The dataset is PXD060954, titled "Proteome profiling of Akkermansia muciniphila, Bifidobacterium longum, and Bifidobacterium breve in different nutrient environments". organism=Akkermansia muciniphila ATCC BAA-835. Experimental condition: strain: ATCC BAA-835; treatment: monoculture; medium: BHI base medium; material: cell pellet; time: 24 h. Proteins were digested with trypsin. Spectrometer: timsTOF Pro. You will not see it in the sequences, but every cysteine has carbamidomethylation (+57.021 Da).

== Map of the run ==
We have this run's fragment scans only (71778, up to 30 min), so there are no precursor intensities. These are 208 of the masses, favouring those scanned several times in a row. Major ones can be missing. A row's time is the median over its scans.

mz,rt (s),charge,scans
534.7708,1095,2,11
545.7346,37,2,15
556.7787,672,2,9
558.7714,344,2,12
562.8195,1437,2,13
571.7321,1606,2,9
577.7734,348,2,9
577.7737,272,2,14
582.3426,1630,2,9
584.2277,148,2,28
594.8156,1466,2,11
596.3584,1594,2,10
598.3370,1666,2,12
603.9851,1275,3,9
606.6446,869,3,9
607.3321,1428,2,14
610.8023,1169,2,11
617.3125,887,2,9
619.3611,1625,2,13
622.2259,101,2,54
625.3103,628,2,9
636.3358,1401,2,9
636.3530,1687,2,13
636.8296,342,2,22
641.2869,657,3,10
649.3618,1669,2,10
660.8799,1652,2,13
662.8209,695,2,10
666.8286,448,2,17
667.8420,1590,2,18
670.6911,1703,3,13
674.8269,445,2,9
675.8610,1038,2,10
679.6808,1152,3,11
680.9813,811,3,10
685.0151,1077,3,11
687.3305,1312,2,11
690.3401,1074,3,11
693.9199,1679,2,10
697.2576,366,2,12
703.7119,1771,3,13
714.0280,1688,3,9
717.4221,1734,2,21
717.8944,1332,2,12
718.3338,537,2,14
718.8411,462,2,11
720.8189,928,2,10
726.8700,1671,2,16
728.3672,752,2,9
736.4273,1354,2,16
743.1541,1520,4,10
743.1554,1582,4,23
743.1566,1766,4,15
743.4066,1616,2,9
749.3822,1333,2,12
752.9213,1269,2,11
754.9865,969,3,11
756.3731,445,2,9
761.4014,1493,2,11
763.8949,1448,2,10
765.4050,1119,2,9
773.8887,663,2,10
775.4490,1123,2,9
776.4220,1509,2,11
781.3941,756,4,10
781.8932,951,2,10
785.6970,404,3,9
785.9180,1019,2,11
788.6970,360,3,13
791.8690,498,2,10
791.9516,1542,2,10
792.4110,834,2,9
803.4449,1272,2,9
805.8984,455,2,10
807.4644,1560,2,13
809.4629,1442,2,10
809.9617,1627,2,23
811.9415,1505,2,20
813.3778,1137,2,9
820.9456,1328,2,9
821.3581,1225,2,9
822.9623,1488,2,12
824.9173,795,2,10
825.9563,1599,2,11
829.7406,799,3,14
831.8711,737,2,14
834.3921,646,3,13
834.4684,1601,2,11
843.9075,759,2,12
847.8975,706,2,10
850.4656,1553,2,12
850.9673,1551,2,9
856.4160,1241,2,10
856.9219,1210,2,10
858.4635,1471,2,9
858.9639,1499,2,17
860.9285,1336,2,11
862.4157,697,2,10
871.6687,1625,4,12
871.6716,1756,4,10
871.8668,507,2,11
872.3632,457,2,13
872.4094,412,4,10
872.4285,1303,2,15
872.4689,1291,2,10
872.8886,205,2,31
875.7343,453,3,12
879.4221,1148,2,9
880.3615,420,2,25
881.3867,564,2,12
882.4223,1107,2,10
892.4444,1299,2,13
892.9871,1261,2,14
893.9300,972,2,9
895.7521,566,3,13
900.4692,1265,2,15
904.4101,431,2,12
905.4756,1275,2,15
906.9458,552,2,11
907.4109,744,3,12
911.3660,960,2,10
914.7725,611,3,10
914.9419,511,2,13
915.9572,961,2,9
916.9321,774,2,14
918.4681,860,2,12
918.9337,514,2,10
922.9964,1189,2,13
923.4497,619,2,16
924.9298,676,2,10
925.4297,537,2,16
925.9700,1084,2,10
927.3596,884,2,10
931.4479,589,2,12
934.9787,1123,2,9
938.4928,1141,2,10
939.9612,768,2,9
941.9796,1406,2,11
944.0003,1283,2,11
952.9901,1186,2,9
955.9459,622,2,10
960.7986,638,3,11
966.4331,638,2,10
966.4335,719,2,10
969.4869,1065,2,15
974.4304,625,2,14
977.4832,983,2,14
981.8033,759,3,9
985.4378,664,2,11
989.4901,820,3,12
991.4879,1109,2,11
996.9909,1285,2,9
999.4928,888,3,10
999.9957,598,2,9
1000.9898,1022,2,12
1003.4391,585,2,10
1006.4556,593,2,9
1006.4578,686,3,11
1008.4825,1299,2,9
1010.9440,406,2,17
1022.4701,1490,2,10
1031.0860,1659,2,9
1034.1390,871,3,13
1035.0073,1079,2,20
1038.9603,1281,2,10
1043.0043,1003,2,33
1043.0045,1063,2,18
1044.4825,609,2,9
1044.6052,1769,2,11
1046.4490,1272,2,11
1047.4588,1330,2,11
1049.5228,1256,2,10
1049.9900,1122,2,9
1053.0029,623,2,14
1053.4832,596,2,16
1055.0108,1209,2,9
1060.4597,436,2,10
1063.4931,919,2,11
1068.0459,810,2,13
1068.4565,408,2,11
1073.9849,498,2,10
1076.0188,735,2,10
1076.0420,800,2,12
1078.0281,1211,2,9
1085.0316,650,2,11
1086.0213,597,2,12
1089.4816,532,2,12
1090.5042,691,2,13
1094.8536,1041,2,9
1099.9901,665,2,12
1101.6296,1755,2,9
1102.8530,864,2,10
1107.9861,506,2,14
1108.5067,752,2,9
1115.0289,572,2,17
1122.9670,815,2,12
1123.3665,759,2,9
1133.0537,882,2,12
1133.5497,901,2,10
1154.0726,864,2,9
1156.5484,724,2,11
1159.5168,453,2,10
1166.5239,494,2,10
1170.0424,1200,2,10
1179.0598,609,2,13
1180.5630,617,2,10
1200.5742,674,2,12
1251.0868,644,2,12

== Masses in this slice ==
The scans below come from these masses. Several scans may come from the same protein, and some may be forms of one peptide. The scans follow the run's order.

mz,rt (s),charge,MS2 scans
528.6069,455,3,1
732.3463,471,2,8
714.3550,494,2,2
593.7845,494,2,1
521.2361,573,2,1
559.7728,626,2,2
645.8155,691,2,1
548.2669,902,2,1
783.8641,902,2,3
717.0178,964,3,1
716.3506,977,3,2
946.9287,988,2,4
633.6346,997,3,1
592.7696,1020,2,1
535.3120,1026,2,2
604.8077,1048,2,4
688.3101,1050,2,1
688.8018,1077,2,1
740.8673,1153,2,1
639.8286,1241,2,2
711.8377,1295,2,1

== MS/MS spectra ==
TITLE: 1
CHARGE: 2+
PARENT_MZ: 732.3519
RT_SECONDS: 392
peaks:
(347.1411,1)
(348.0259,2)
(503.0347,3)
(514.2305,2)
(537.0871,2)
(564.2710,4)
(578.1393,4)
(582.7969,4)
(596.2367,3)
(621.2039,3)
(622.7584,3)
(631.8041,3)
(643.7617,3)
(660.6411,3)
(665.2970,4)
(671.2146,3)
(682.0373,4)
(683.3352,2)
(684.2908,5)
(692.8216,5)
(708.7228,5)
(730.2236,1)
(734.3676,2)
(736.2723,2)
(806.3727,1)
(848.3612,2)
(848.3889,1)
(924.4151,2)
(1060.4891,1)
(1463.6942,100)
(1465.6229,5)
Annotation: none made
Best candidate: unknown

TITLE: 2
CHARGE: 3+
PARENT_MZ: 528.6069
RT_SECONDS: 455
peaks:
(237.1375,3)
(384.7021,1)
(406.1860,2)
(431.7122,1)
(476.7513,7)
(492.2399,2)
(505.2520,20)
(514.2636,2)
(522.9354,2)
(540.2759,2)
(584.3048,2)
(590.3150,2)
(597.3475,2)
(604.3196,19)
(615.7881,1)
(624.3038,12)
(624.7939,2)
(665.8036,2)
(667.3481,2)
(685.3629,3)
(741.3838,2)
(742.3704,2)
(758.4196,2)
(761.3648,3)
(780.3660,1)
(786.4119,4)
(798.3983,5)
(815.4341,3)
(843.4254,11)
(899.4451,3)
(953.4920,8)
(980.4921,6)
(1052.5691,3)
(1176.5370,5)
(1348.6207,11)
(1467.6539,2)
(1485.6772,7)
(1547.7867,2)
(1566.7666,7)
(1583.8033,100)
Annotation:
1583.80,prec
505.25,y4
604.32,y5
843.43,b8
980.49,b9
798.40,y7
786.41,b7
815.43,a8
685.36,b6
899.45,y8
584.30,b5
406.19,y3
741.38,y6
522.94,prec-17^3+
540.28,b10^2+
492.24,y9-17^2+
667.35,b6-18
384.70,b7-18^2+
Best candidate: RLQEGTTGHVVCAR
Probability: 99%
Looks chimeric with: VHTAGADATHFSNTR [z=3] - y5 624.30, y6 761.36, y11 1176.54, y13 1348.62, y14 1485.68

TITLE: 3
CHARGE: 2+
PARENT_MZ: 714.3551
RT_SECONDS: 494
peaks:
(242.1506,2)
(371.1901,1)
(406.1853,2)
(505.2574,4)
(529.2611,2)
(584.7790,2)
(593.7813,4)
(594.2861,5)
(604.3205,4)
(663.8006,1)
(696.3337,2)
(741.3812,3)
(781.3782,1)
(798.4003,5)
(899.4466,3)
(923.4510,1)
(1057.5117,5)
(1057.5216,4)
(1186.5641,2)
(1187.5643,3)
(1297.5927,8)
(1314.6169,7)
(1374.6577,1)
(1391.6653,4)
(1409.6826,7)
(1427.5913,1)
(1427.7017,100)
Compared with scan 2, this peptide measures about 156.10 Da lighter. Recurring here: scan 2's y3, y4, y5, y6, y7 and y8. Moved by the same mass: scan 2's b6 to 529.26 (b5 here).
Annotation:
1427.70,prec
1297.59,y12-17
1314.62,y12
798.40,y7
594.29,y11^2+ isotope
604.32,y5
1057.52,y10
593.78,y11^2+
505.26,y4
899.45,y8
741.38,y6
529.26,b5
584.78,y11-18^2+
406.19,y3
1186.56,y11
242.15,b2
371.19,b3
781.38,y7-17
923.45,b9
Best candidate: LQEGTTGHVVCAR
Probability: 99%

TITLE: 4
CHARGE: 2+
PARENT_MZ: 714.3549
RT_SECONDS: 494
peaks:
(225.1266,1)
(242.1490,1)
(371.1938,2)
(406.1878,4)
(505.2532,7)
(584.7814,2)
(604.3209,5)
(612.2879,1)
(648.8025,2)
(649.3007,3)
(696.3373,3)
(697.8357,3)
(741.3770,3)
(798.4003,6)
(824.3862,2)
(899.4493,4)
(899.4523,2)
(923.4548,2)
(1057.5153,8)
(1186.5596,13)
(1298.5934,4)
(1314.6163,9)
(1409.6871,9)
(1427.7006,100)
Same precursor as scan 3 and at about the same time. Shared peaks include that scan's y4, y5, y6, y7, y8, y10, y11 and y12.
Annotation:
1427.70,prec
1186.56,y11
1314.62,y12
1057.52,y10
505.25,y4
798.40,y7
604.32,y5
406.19,y3
649.30,y12-17^2+
741.38,y6
923.45,b9
824.39,b8
371.19,b3
648.80,y12-18^2+
899.45,y8
584.78,y11-18^2+
242.15,b2
Best candidate: LQEGTTGHVVCAR
Probability: 99%

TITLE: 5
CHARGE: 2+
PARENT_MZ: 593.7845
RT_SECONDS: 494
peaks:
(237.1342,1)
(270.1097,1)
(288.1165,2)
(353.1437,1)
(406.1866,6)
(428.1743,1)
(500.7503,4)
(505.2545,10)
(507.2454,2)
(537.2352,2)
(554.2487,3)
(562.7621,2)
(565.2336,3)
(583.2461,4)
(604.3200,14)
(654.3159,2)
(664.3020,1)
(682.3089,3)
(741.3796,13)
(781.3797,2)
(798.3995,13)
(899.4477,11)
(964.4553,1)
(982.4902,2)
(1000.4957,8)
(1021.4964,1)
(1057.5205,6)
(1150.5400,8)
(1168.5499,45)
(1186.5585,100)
Relative to scan 4, the neutral mass is about 241.14 Da lighter. Recurring here: that scan's y3, y4, y5, y6, y7, y8 and y10. Moved by the same mass: that scan's b8 to 583.25 (b6 here), b9 to 682.31 (b7 here).
Annotation:
1186.56,prec
604.32,y5
741.38,y6
798.40,y7
899.45,y8
505.25,y4
1000.50,y9
1057.52,y10
406.19,y3
583.25,b6
500.75,y9^2+
682.31,b7
565.23,b6-18
781.38,b8
982.49,y9-18
654.32,a7
288.12,b3
664.30,b7-18
428.17,b5-18
270.11,b3-18
Best candidate: EGTTGHVVCAR
Probability: 99%

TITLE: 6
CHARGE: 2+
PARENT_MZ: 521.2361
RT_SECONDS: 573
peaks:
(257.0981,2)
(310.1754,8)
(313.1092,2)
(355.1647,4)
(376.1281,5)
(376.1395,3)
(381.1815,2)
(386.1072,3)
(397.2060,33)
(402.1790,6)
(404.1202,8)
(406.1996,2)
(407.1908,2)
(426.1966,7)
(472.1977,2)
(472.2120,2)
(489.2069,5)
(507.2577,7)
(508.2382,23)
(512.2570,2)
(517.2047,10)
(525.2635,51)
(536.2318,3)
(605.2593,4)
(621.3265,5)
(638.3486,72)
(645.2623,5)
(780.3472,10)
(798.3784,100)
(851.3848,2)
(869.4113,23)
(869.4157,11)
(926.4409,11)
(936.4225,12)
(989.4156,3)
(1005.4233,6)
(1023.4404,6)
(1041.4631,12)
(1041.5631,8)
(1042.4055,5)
Annotation:
798.38,y6
638.35,y5
525.26,y4
397.21,y3
508.24,y4-17
1041.46,prec
869.42,y7
926.44,y8
517.20,b5
404.12,b4
310.18,y2
507.26,y4-18
402.18,internal CLQ
645.26,b6
489.21,a5
621.33,y5-17
376.13,a4
386.11,b4-18
Best candidate: DGACLQSYK
Probability: 99%

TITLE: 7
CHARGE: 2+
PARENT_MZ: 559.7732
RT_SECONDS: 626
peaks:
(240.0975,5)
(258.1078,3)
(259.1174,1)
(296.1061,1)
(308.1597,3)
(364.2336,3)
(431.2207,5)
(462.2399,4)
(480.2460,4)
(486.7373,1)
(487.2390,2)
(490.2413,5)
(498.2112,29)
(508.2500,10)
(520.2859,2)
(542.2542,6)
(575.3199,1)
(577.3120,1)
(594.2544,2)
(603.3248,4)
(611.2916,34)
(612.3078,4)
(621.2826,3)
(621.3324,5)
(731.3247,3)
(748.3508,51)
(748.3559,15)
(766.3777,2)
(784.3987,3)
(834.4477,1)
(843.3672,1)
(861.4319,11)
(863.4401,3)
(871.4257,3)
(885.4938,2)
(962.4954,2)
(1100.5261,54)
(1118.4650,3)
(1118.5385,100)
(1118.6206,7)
Annotation:
1118.54,prec
611.29,y4
498.21,y3
748.36,y5
861.43,y6
508.25,b4
431.22,y6^2+
621.33,b5
490.24,b4-18
240.10,b2-18
603.32,b5-18
364.23,internal IHI
731.32,y5-17
784.40,b6
258.11,b2
766.38,b6-18
486.74,y7-17^2+
Best candidate: EQIHIYCR
Probability: 99%

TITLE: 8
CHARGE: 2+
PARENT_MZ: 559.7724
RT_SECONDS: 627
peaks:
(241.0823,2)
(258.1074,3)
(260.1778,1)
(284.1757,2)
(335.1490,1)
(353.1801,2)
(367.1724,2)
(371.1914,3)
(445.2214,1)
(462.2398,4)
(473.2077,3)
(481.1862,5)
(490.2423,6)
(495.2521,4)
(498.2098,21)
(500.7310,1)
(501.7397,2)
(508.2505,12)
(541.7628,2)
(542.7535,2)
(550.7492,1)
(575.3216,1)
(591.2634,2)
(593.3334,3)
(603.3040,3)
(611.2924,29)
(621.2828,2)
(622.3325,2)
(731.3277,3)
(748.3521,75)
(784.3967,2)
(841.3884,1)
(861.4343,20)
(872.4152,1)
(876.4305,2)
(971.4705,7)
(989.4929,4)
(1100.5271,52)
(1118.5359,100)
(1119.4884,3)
Same precursor as scan 7 and at about the same time. The peaks in common include scan 7's b2, b4, b6, y3, y4, y5 and y6.
Annotation:
1118.54,prec
748.35,y5
611.29,y4
498.21,y3
861.43,y6
508.25,b4
490.24,b4-18
481.19,y3-17
989.49,y7
495.25,y7^2+
371.19,b3
731.33,y5-17
258.11,b2
353.18,b3-18
241.08,b2-17
784.40,b6
335.15,y2
Best candidate: EQIHIYCR
Probability: 99%

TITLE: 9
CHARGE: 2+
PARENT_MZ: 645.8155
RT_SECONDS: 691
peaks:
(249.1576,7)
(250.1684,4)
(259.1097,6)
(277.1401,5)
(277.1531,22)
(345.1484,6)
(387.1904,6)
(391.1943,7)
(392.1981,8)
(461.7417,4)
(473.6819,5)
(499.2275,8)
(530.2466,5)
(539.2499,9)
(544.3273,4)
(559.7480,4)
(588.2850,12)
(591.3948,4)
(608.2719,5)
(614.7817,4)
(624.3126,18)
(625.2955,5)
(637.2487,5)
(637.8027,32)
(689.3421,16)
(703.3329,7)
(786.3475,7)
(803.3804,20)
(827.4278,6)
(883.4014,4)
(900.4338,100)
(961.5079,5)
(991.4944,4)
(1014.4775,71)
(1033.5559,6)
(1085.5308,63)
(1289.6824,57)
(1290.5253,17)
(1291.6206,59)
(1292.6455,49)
Annotation:
900.43,y8
1014.48,y9
277.15,b2
803.38,y7
689.34,y6
588.29,y5
499.23,y9-17^2+
249.16,a2
391.19,b3
703.33,b6
786.35,y7-17
883.40,y8-17
Best candidate: IYNPNTMNPAR
Probability: 99%

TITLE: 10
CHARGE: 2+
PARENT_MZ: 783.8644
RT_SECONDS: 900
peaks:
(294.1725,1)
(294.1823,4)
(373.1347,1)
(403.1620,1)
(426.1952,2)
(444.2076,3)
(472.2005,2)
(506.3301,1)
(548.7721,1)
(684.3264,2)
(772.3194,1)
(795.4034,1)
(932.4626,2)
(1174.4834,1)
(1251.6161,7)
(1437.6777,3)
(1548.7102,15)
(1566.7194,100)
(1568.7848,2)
Annotation:
1566.72,prec
1251.62,y10
294.18,y2
444.21,a5
1437.68,y12
932.46,y7
472.20,b5
772.32,b7
1174.48,b10
506.33,y4
373.13,b4
795.40,y6
Best candidate: EADGVYHCEIVFK
Probability: 99%

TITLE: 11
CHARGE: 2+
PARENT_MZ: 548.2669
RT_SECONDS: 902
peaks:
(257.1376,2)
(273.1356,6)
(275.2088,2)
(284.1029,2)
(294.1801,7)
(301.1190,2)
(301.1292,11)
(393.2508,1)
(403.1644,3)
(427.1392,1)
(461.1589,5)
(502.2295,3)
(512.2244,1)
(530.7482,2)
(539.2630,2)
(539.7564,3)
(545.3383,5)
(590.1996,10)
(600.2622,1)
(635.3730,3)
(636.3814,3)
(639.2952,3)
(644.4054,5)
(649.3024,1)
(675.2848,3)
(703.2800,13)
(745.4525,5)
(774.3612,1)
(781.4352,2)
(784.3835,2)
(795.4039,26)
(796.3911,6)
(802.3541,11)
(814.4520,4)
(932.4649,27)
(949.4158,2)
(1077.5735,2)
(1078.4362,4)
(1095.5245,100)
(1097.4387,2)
Relative to scan 10, the neutral mass is about 471.20 Da lighter. Recurring here: that scan's y2, y6 and y7. Shifted by that mass: scan 10's b7 to 301.13 (b2 here), b10 to 703.28 (b5 here).
Annotation:
1095.52,prec
932.46,y7
795.40,y6
703.28,b5
301.13,b2
802.35,b6
590.20,b4
294.18,y2
273.14,a2
461.16,b3
675.28,a5
502.23,internal CEIV
539.76,prec-17^2+
403.16,internal CEI
635.37,y5
949.42,b7
539.26,prec-18^2+
393.25,y3
774.36,a6
427.14,internal HCE
Best candidate: YHCEIVFK
Probability: 99%

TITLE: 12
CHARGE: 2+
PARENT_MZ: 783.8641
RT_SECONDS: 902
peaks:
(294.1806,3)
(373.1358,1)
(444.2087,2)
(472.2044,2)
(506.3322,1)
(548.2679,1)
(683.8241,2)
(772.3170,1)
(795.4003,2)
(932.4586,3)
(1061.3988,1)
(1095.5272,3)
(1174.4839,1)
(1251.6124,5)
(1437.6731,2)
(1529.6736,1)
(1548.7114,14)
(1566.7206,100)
Same precursor as scan 10 and at about the same time. Shared peaks include scan 10's b7, b10, y2, y4, y6, y7, y10 and y12.
Annotation:
1566.72,prec
1251.61,y10
1095.53,y8
294.18,y2
932.46,y7
795.40,y6
444.21,a5
472.20,b5
683.82,y11^2+
1437.67,y12
1061.40,b9
506.33,y4
772.32,b7
1174.48,b10
373.14,b4
548.27,y8^2+
Best candidate: EADGVYHCEIVFK
Probability: 99%

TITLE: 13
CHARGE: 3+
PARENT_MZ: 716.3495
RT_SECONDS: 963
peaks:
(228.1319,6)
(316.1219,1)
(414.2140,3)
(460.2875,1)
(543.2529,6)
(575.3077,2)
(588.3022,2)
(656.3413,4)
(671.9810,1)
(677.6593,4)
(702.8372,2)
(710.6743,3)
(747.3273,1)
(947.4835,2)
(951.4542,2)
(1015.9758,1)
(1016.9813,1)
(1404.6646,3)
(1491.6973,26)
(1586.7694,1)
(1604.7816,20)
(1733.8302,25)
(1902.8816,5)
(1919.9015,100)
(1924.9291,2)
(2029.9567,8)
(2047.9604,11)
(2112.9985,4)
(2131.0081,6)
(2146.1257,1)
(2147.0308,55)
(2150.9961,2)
Annotation:
1919.90,y16
2147.03,prec
1491.70,y13
1733.83,y15
1604.78,y14
2047.96,y17
2029.96,y17-18
228.13,b2
543.25,b4
1902.88,y16-17
656.34,b5
1404.66,y12
414.21,b3
710.67,prec-17^3+
588.30,y10^2+
575.31,y5
951.45,y16-18^2+
702.84,y12^2+
947.48,y8
460.29,y4
1586.77,y14-18
1015.98,y17-17^2+
Best candidate: VQWEISNDEVTDRDTALR
Probability: 99%

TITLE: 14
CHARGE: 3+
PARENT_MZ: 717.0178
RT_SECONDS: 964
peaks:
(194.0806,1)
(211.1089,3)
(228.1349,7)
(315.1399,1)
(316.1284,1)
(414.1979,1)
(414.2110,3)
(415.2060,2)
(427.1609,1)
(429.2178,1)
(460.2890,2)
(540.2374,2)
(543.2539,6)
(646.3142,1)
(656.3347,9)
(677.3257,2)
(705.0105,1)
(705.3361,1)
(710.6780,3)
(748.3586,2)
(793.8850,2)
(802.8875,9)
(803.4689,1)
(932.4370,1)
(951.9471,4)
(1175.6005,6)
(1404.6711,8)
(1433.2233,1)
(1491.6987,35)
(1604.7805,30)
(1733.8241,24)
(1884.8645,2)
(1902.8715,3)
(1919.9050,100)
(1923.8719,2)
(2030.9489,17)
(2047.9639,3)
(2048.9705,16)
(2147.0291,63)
Annotation:
1919.91,y16
2147.03,prec
1491.70,y13
1604.78,y14
1733.82,y15
2030.95,y17-17
2048.97,y17 isotope
802.89,y14^2+
656.33,b5
1404.67,y12
228.13,b2
1175.60,y10
543.25,b4
951.95,y16-17^2+
1902.87,y16-17
2047.96,y17
414.21,b3
710.68,prec-17^3+
211.11,b2-17
415.21,y7-17^2+
460.29,y4
793.89,y14-18^2+
316.13,internal WE
Best candidate: VQWEISNDEVTDRDTALR at M+2
Probability: 90%

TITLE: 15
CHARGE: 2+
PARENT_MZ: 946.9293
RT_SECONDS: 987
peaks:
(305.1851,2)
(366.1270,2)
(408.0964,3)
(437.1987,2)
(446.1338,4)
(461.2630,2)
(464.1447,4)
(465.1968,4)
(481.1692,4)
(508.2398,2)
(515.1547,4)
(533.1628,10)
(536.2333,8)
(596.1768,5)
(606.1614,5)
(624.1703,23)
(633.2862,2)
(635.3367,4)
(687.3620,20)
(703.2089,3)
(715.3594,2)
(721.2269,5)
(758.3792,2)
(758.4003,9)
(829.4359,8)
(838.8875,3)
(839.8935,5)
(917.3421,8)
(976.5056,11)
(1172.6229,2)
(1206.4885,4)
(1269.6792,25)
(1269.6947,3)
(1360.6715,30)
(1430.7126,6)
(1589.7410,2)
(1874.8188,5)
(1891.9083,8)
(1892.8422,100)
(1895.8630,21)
Annotation:
1892.84,prec
1269.68,y13
624.17,b5
687.36,y7
976.51,y10
758.40,y8
917.34,b8
829.44,y9
721.23,b6
606.16,b5-18
596.18,a5
464.14,b4
635.34,y13^2+
446.13,b4-18
1206.49,b11
703.21,b6-18
838.89,y16^2+
408.10,internal SCC
715.36,y14^2+
1589.74,y15
1172.62,y12
461.26,y5
305.19,y3
Best candidate: TDSCCPPVFAAPEGVTGK
Probability: 99%

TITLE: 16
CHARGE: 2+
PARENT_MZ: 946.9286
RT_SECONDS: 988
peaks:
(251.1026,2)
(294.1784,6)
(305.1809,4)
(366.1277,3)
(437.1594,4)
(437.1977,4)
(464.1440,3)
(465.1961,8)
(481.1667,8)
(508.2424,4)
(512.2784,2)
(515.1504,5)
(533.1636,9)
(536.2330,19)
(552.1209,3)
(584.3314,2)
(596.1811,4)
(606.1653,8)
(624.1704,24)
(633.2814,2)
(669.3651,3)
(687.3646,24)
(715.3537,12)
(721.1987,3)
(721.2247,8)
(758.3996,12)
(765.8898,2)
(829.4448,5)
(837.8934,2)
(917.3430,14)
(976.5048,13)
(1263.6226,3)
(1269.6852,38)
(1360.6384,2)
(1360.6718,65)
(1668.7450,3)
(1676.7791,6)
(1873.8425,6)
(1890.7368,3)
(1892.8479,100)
Same precursor as scan 15 and at about the same time. The peaks in common include that scan's b8, y3, y7, y8, y9, y10, y13 and y14^2+.
Annotation:
1892.85,prec
1269.69,y13
624.17,b5
687.36,y7
917.34,b8
976.50,y10
758.40,y8
715.35,y14^2+
721.22,b6
606.17,b5-18
294.18,internal PPV
1676.78,y16
829.44,y9
305.18,y3
596.18,a5
464.14,b4
669.37,y7-18
Best candidate: TDSCCPPVFAAPEGVTGK
Probability: 99%

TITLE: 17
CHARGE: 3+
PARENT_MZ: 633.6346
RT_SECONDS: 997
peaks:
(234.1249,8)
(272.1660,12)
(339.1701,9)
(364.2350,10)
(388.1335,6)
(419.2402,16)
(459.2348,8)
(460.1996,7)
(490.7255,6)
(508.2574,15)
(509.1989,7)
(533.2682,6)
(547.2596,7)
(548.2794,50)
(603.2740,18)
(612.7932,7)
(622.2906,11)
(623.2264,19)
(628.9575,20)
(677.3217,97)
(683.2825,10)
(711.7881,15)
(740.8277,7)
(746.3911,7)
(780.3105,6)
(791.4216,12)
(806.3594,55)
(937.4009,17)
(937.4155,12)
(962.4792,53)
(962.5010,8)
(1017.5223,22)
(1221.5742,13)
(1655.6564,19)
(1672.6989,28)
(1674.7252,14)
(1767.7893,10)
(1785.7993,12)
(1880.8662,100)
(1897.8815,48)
Annotation:
677.32,y5
806.36,y6
962.48,b9
548.28,y4
1672.70,y14
1655.66,y14-17
603.27,b11-17^2+
419.24,y3
711.79,y12^2+
791.42,b7
272.17,y2
1785.80,y15
937.42,y7
683.28,y11^2+
1767.79,y15-18
364.24,internal ILH
339.17,y5^2+
547.26,b10^2+
740.83,b13^2+
460.20,y7-18^2+
388.13,internal EEE
780.31,y13^2+
Best candidate: IILHGPCGNMEEEFPR
Probability: 99%

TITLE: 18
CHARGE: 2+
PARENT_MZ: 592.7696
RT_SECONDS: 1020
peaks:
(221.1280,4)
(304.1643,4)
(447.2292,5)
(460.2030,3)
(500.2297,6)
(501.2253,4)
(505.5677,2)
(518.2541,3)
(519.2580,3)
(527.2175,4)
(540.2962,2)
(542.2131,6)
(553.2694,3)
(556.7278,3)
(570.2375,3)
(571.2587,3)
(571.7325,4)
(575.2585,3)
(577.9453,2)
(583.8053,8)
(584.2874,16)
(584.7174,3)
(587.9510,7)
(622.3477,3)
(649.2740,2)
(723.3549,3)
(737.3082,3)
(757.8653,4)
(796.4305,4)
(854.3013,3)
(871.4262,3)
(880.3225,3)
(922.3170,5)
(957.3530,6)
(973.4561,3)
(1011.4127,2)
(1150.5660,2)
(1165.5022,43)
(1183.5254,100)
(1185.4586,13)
Annotation:
527.22,y8-18^2+
304.16,y2
519.26,y4
649.27,b5-17
Best candidate: LTCQYSQER
Probability: 30%

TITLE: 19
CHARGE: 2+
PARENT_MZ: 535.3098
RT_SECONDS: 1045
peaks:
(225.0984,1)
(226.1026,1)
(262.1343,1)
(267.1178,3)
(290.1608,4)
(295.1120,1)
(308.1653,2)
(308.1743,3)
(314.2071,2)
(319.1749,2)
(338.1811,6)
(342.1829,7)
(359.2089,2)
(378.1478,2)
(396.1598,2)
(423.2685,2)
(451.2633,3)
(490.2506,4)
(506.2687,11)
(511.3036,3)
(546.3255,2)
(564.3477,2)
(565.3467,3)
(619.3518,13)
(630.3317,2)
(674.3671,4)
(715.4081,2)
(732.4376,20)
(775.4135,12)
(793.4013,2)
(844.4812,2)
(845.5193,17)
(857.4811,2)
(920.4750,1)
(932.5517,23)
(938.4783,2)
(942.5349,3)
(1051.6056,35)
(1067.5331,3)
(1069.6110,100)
Annotation:
1069.61,prec
932.55,y8
732.44,y6
845.52,y7
619.35,y5
506.27,y4
338.18,b3
451.26,b4
564.35,b5
423.27,y7^2+
314.21,internal SIL
715.41,y6-17
225.10,b2
Best candidate: HSILLFPSR
Probability: 99%

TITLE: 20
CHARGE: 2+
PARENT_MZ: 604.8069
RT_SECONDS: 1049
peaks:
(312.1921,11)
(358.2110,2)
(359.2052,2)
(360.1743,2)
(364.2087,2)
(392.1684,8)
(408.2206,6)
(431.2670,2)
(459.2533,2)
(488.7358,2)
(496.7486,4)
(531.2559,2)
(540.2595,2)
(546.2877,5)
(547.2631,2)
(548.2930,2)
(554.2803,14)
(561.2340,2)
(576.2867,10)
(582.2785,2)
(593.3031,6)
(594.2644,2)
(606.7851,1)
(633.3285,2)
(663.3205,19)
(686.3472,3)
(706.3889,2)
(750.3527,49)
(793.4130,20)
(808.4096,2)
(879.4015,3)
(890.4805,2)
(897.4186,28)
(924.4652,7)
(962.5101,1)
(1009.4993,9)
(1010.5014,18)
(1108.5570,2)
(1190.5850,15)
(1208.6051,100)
Annotation:
1208.61,prec
750.35,y7
897.42,y8
663.32,y6
1010.50,y9
554.28,y10^2+
312.19,b3
576.29,y5
392.17,y3
546.29,b5
496.75,y9-18^2+
879.40,y8-18
686.35,b7-18
358.21,internal PLF
459.25,b4
Best candidate: TPLFSSALGCR
Probability: 99%

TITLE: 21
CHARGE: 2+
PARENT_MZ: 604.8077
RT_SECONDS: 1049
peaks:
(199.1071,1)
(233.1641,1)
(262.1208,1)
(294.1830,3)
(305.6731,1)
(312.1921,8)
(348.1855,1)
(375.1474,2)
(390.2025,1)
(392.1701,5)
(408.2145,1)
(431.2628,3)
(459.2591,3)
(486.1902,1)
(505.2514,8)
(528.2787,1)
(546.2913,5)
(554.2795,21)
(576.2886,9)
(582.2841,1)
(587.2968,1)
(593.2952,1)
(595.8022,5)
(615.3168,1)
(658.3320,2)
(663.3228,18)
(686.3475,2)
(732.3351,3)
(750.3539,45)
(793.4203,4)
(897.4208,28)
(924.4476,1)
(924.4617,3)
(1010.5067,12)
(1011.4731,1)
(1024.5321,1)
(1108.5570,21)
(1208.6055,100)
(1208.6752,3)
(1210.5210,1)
The same precursor as scan 20 and at about the same time. Shared peaks include that scan's b5, y3, y5, y6, y7, y8, y9 and y10^2+.
Annotation:
1208.61,prec
750.35,y7
897.42,y8
554.28,y10^2+
663.32,y6
1010.51,y9
576.29,y5
312.19,b3
505.25,y4
595.80,prec-18^2+
392.17,y3
546.29,b5
459.26,b4
431.26,a4
294.18,b3-18
686.35,b7-18
375.15,y3-17
615.32,b6-18
199.11,b2
528.28,b5-18
Best candidate: TPLFSSALGCR
Probability: 99%

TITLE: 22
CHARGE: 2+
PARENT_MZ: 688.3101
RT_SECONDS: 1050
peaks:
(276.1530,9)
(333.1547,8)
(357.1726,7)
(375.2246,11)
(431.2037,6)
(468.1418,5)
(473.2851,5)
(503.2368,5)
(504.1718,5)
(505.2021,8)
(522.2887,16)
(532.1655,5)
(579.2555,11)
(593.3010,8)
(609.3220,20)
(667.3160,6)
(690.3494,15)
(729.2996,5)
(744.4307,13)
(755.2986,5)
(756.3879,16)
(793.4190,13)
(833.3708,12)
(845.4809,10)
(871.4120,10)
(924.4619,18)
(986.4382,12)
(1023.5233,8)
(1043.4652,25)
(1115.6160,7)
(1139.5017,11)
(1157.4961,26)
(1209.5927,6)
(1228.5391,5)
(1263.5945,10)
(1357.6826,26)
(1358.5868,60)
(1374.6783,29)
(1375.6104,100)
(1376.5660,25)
Annotation:
1375.61,prec
1157.50,y10
1043.47,y9
609.32,y5
522.29,y4
756.39,y6
986.44,y8
579.26,y10^2+
375.22,y3
1139.50,y10-18
871.41,y7
276.15,y2
333.15,b3
505.20,b5
1228.54,y11
Best candidate: FANGDDFSFVEK
Probability: 99%

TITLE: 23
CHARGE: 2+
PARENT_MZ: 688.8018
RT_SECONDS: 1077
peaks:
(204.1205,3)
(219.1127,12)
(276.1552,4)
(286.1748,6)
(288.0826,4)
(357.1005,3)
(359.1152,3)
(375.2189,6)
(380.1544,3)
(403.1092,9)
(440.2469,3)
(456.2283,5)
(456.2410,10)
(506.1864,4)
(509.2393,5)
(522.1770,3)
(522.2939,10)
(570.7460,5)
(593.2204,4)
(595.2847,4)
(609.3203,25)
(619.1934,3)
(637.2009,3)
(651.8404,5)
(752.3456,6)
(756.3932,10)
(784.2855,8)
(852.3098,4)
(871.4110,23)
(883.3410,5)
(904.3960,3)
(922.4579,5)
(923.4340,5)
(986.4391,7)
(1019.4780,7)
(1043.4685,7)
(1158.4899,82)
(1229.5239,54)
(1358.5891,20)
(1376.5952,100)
Relative to scan 22, the neutral mass is about 0.98 Da heavier. Shared peaks include scan 22's y2, y3, y4, y5, y6, y7, y8 and y9. Shifted by that mass: scan 22's b5 to 506.19, y10 to 1158.49, y11 to 1229.52.
Annotation:
1376.60,prec
1158.49,y10
1229.52,y11
609.32,y5
871.41,y7
219.11,b2
756.39,y6
522.29,y4
403.11,internal N[Deamidated]GDD
1043.47,y9
986.44,y8
375.22,y3
570.75,y10-18^2+
276.16,y2
288.08,internal N[Deamidated]GD
506.19,b5
359.12,internal AN[Deamidated]GD
Best candidate: FAN[Deamidated]GDDFSFVEK
Probability: 99%

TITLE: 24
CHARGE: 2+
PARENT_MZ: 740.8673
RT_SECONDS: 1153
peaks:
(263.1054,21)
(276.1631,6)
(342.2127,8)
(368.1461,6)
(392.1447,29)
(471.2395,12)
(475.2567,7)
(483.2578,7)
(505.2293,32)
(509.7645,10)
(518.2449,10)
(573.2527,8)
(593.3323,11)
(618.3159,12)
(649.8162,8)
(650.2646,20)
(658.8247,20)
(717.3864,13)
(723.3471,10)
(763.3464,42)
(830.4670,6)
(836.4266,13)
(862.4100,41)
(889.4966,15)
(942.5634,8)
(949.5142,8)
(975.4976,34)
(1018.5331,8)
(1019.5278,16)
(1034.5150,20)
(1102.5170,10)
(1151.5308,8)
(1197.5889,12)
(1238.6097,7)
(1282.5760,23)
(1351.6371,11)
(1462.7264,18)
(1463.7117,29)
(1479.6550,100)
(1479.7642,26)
Annotation:
763.35,y7
862.41,y8
975.50,y9
505.23,b4
392.14,b3
263.11,b2
650.26,y6
717.39,b6
618.32,b5
830.47,b7
Best candidate: FDEIIVLSDGDEK at M+1
Probability: 99%

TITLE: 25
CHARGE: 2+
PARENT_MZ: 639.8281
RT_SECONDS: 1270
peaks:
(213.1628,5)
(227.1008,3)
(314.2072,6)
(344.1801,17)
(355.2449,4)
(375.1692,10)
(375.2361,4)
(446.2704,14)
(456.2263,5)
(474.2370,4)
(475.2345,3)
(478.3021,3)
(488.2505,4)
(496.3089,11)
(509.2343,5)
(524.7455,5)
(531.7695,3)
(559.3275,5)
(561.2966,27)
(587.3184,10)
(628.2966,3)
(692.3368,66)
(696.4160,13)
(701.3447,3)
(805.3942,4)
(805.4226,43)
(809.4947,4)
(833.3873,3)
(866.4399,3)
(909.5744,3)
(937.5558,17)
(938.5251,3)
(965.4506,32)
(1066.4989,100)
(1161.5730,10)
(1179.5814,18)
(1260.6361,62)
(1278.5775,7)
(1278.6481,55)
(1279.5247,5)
Annotation:
1066.50,y9
692.34,y6
1278.65,prec
805.42,y7
965.45,y8
561.30,y5
1179.58,y10
446.27,y4
375.17,internal LTC
1161.57,y10-18
587.32,b5
314.21,b3
559.33,a5
456.23,b4-18
524.75,y9-18^2+
375.24,y3
474.24,b4
488.25,internal LTCL
805.39,a7
833.39,b7
Best candidate: VLTCLMDALSR
Probability: 99%

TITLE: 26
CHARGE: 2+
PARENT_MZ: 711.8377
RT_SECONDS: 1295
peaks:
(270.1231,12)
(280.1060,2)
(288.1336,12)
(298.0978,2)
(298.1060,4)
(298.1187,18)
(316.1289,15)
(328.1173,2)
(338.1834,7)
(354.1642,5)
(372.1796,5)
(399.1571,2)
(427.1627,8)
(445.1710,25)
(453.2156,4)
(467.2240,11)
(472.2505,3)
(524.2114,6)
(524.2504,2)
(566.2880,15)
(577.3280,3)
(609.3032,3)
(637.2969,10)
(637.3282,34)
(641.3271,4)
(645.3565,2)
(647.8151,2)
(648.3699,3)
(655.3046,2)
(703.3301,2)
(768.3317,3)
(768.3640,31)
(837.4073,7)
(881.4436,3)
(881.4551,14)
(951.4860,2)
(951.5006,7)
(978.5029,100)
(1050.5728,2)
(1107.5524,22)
Annotation:
978.50,y8
637.33,y5
768.36,y6
445.17,b3
1107.55,y9
298.12,b2-18
566.29,y4
316.13,b2
881.46,y7
288.13,a2
467.22,y3
637.30,b5-18
427.16,b3-18
338.18,y2
524.21,b4-18
641.33,internal PLMAVE
768.33,b6-18
703.33,prec-17^2+
655.30,b5
Best candidate: EWEPLMAVEYR
Probability: 99%

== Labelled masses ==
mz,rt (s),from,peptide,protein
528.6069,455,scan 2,RLQEGTTGHVVCAR,Uncharacterized protein (B2UR27)
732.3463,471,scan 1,not assigned,-
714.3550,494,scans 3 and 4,LQEGTTGHVVCAR,Uncharacterized protein (B2UR27)
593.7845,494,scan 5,EGTTGHVVCAR,Uncharacterized protein (B2UR27)
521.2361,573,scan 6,DGACLQSYK,Uncharacterized protein (B2UR27)
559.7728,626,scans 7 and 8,EQIHIYCR,Glycosyl transferase group 1 (B2UPC2)
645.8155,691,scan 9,IYNPNTMNPAR,Glycosyl transferase group 1 (B2UPC2)
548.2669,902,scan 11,YHCEIVFK,Uncharacterized protein (B2UR27)
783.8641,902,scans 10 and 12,EADGVYHCEIVFK,Uncharacterized protein (B2UR27)
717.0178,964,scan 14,VQWEISNDEVTDRDTALR at M+2,Uncharacterized protein (B2UR27)
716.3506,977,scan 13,VQWEISNDEVTDRDTALR,Uncharacterized protein (B2UR27)
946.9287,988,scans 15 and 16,TDSCCPPVFAAPEGVTGK,Uncharacterized protein (B2UR27)
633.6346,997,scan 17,IILHGPCGNMEEEFPR,Glycosyl transferase group 1 (B2UPC2)
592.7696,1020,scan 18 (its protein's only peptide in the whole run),LTCQYSQER (only a guess),"Uncharacterized protein (A0A2N8HG03), if the peptide is right (rests on one peptide)"
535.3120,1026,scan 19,HSILLFPSR,Glycosyl transferase group 1 (B2UPC2)
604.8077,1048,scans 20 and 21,TPLFSSALGCR,Glycosyl transferase group 1 (B2UPC2)
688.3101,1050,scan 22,FANGDDFSFVEK,Uncharacterized protein (B2UR27)
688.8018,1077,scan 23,FAN[Deamidated]GDDFSFVEK,Uncharacterized protein (B2UR27)
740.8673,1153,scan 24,FDEIIVLSDGDEK at M+1,Glycosyl transferase group 1 (B2UPC2)
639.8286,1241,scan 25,VLTCLMDALSR,Glycosyl transferase group 1 (B2UPC2)
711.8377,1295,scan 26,EWEPLMAVEYR,Uncharacterized protein (B2UR27)

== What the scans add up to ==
- Scans 2, 3, 4, 5, 6, 10, 11, 12, 13, 14, 15, 16, 22, 23 and 26: 10 peptides of Uncharacterized protein (Amuc_1086, B2UR27). These scans cover residues 4-75 and 84-106 of its 135 residues.
- Scans 7, 8, 9, 17, 19, 20, 21, 24 and 25: 7 peptides of Glycosyl transferase group 1 (Amuc_2084, B2UPC2). These scans cover residues 19-29, 52-59, 79-89, 175-187, 200-210 and 275-299 of its 390 residues.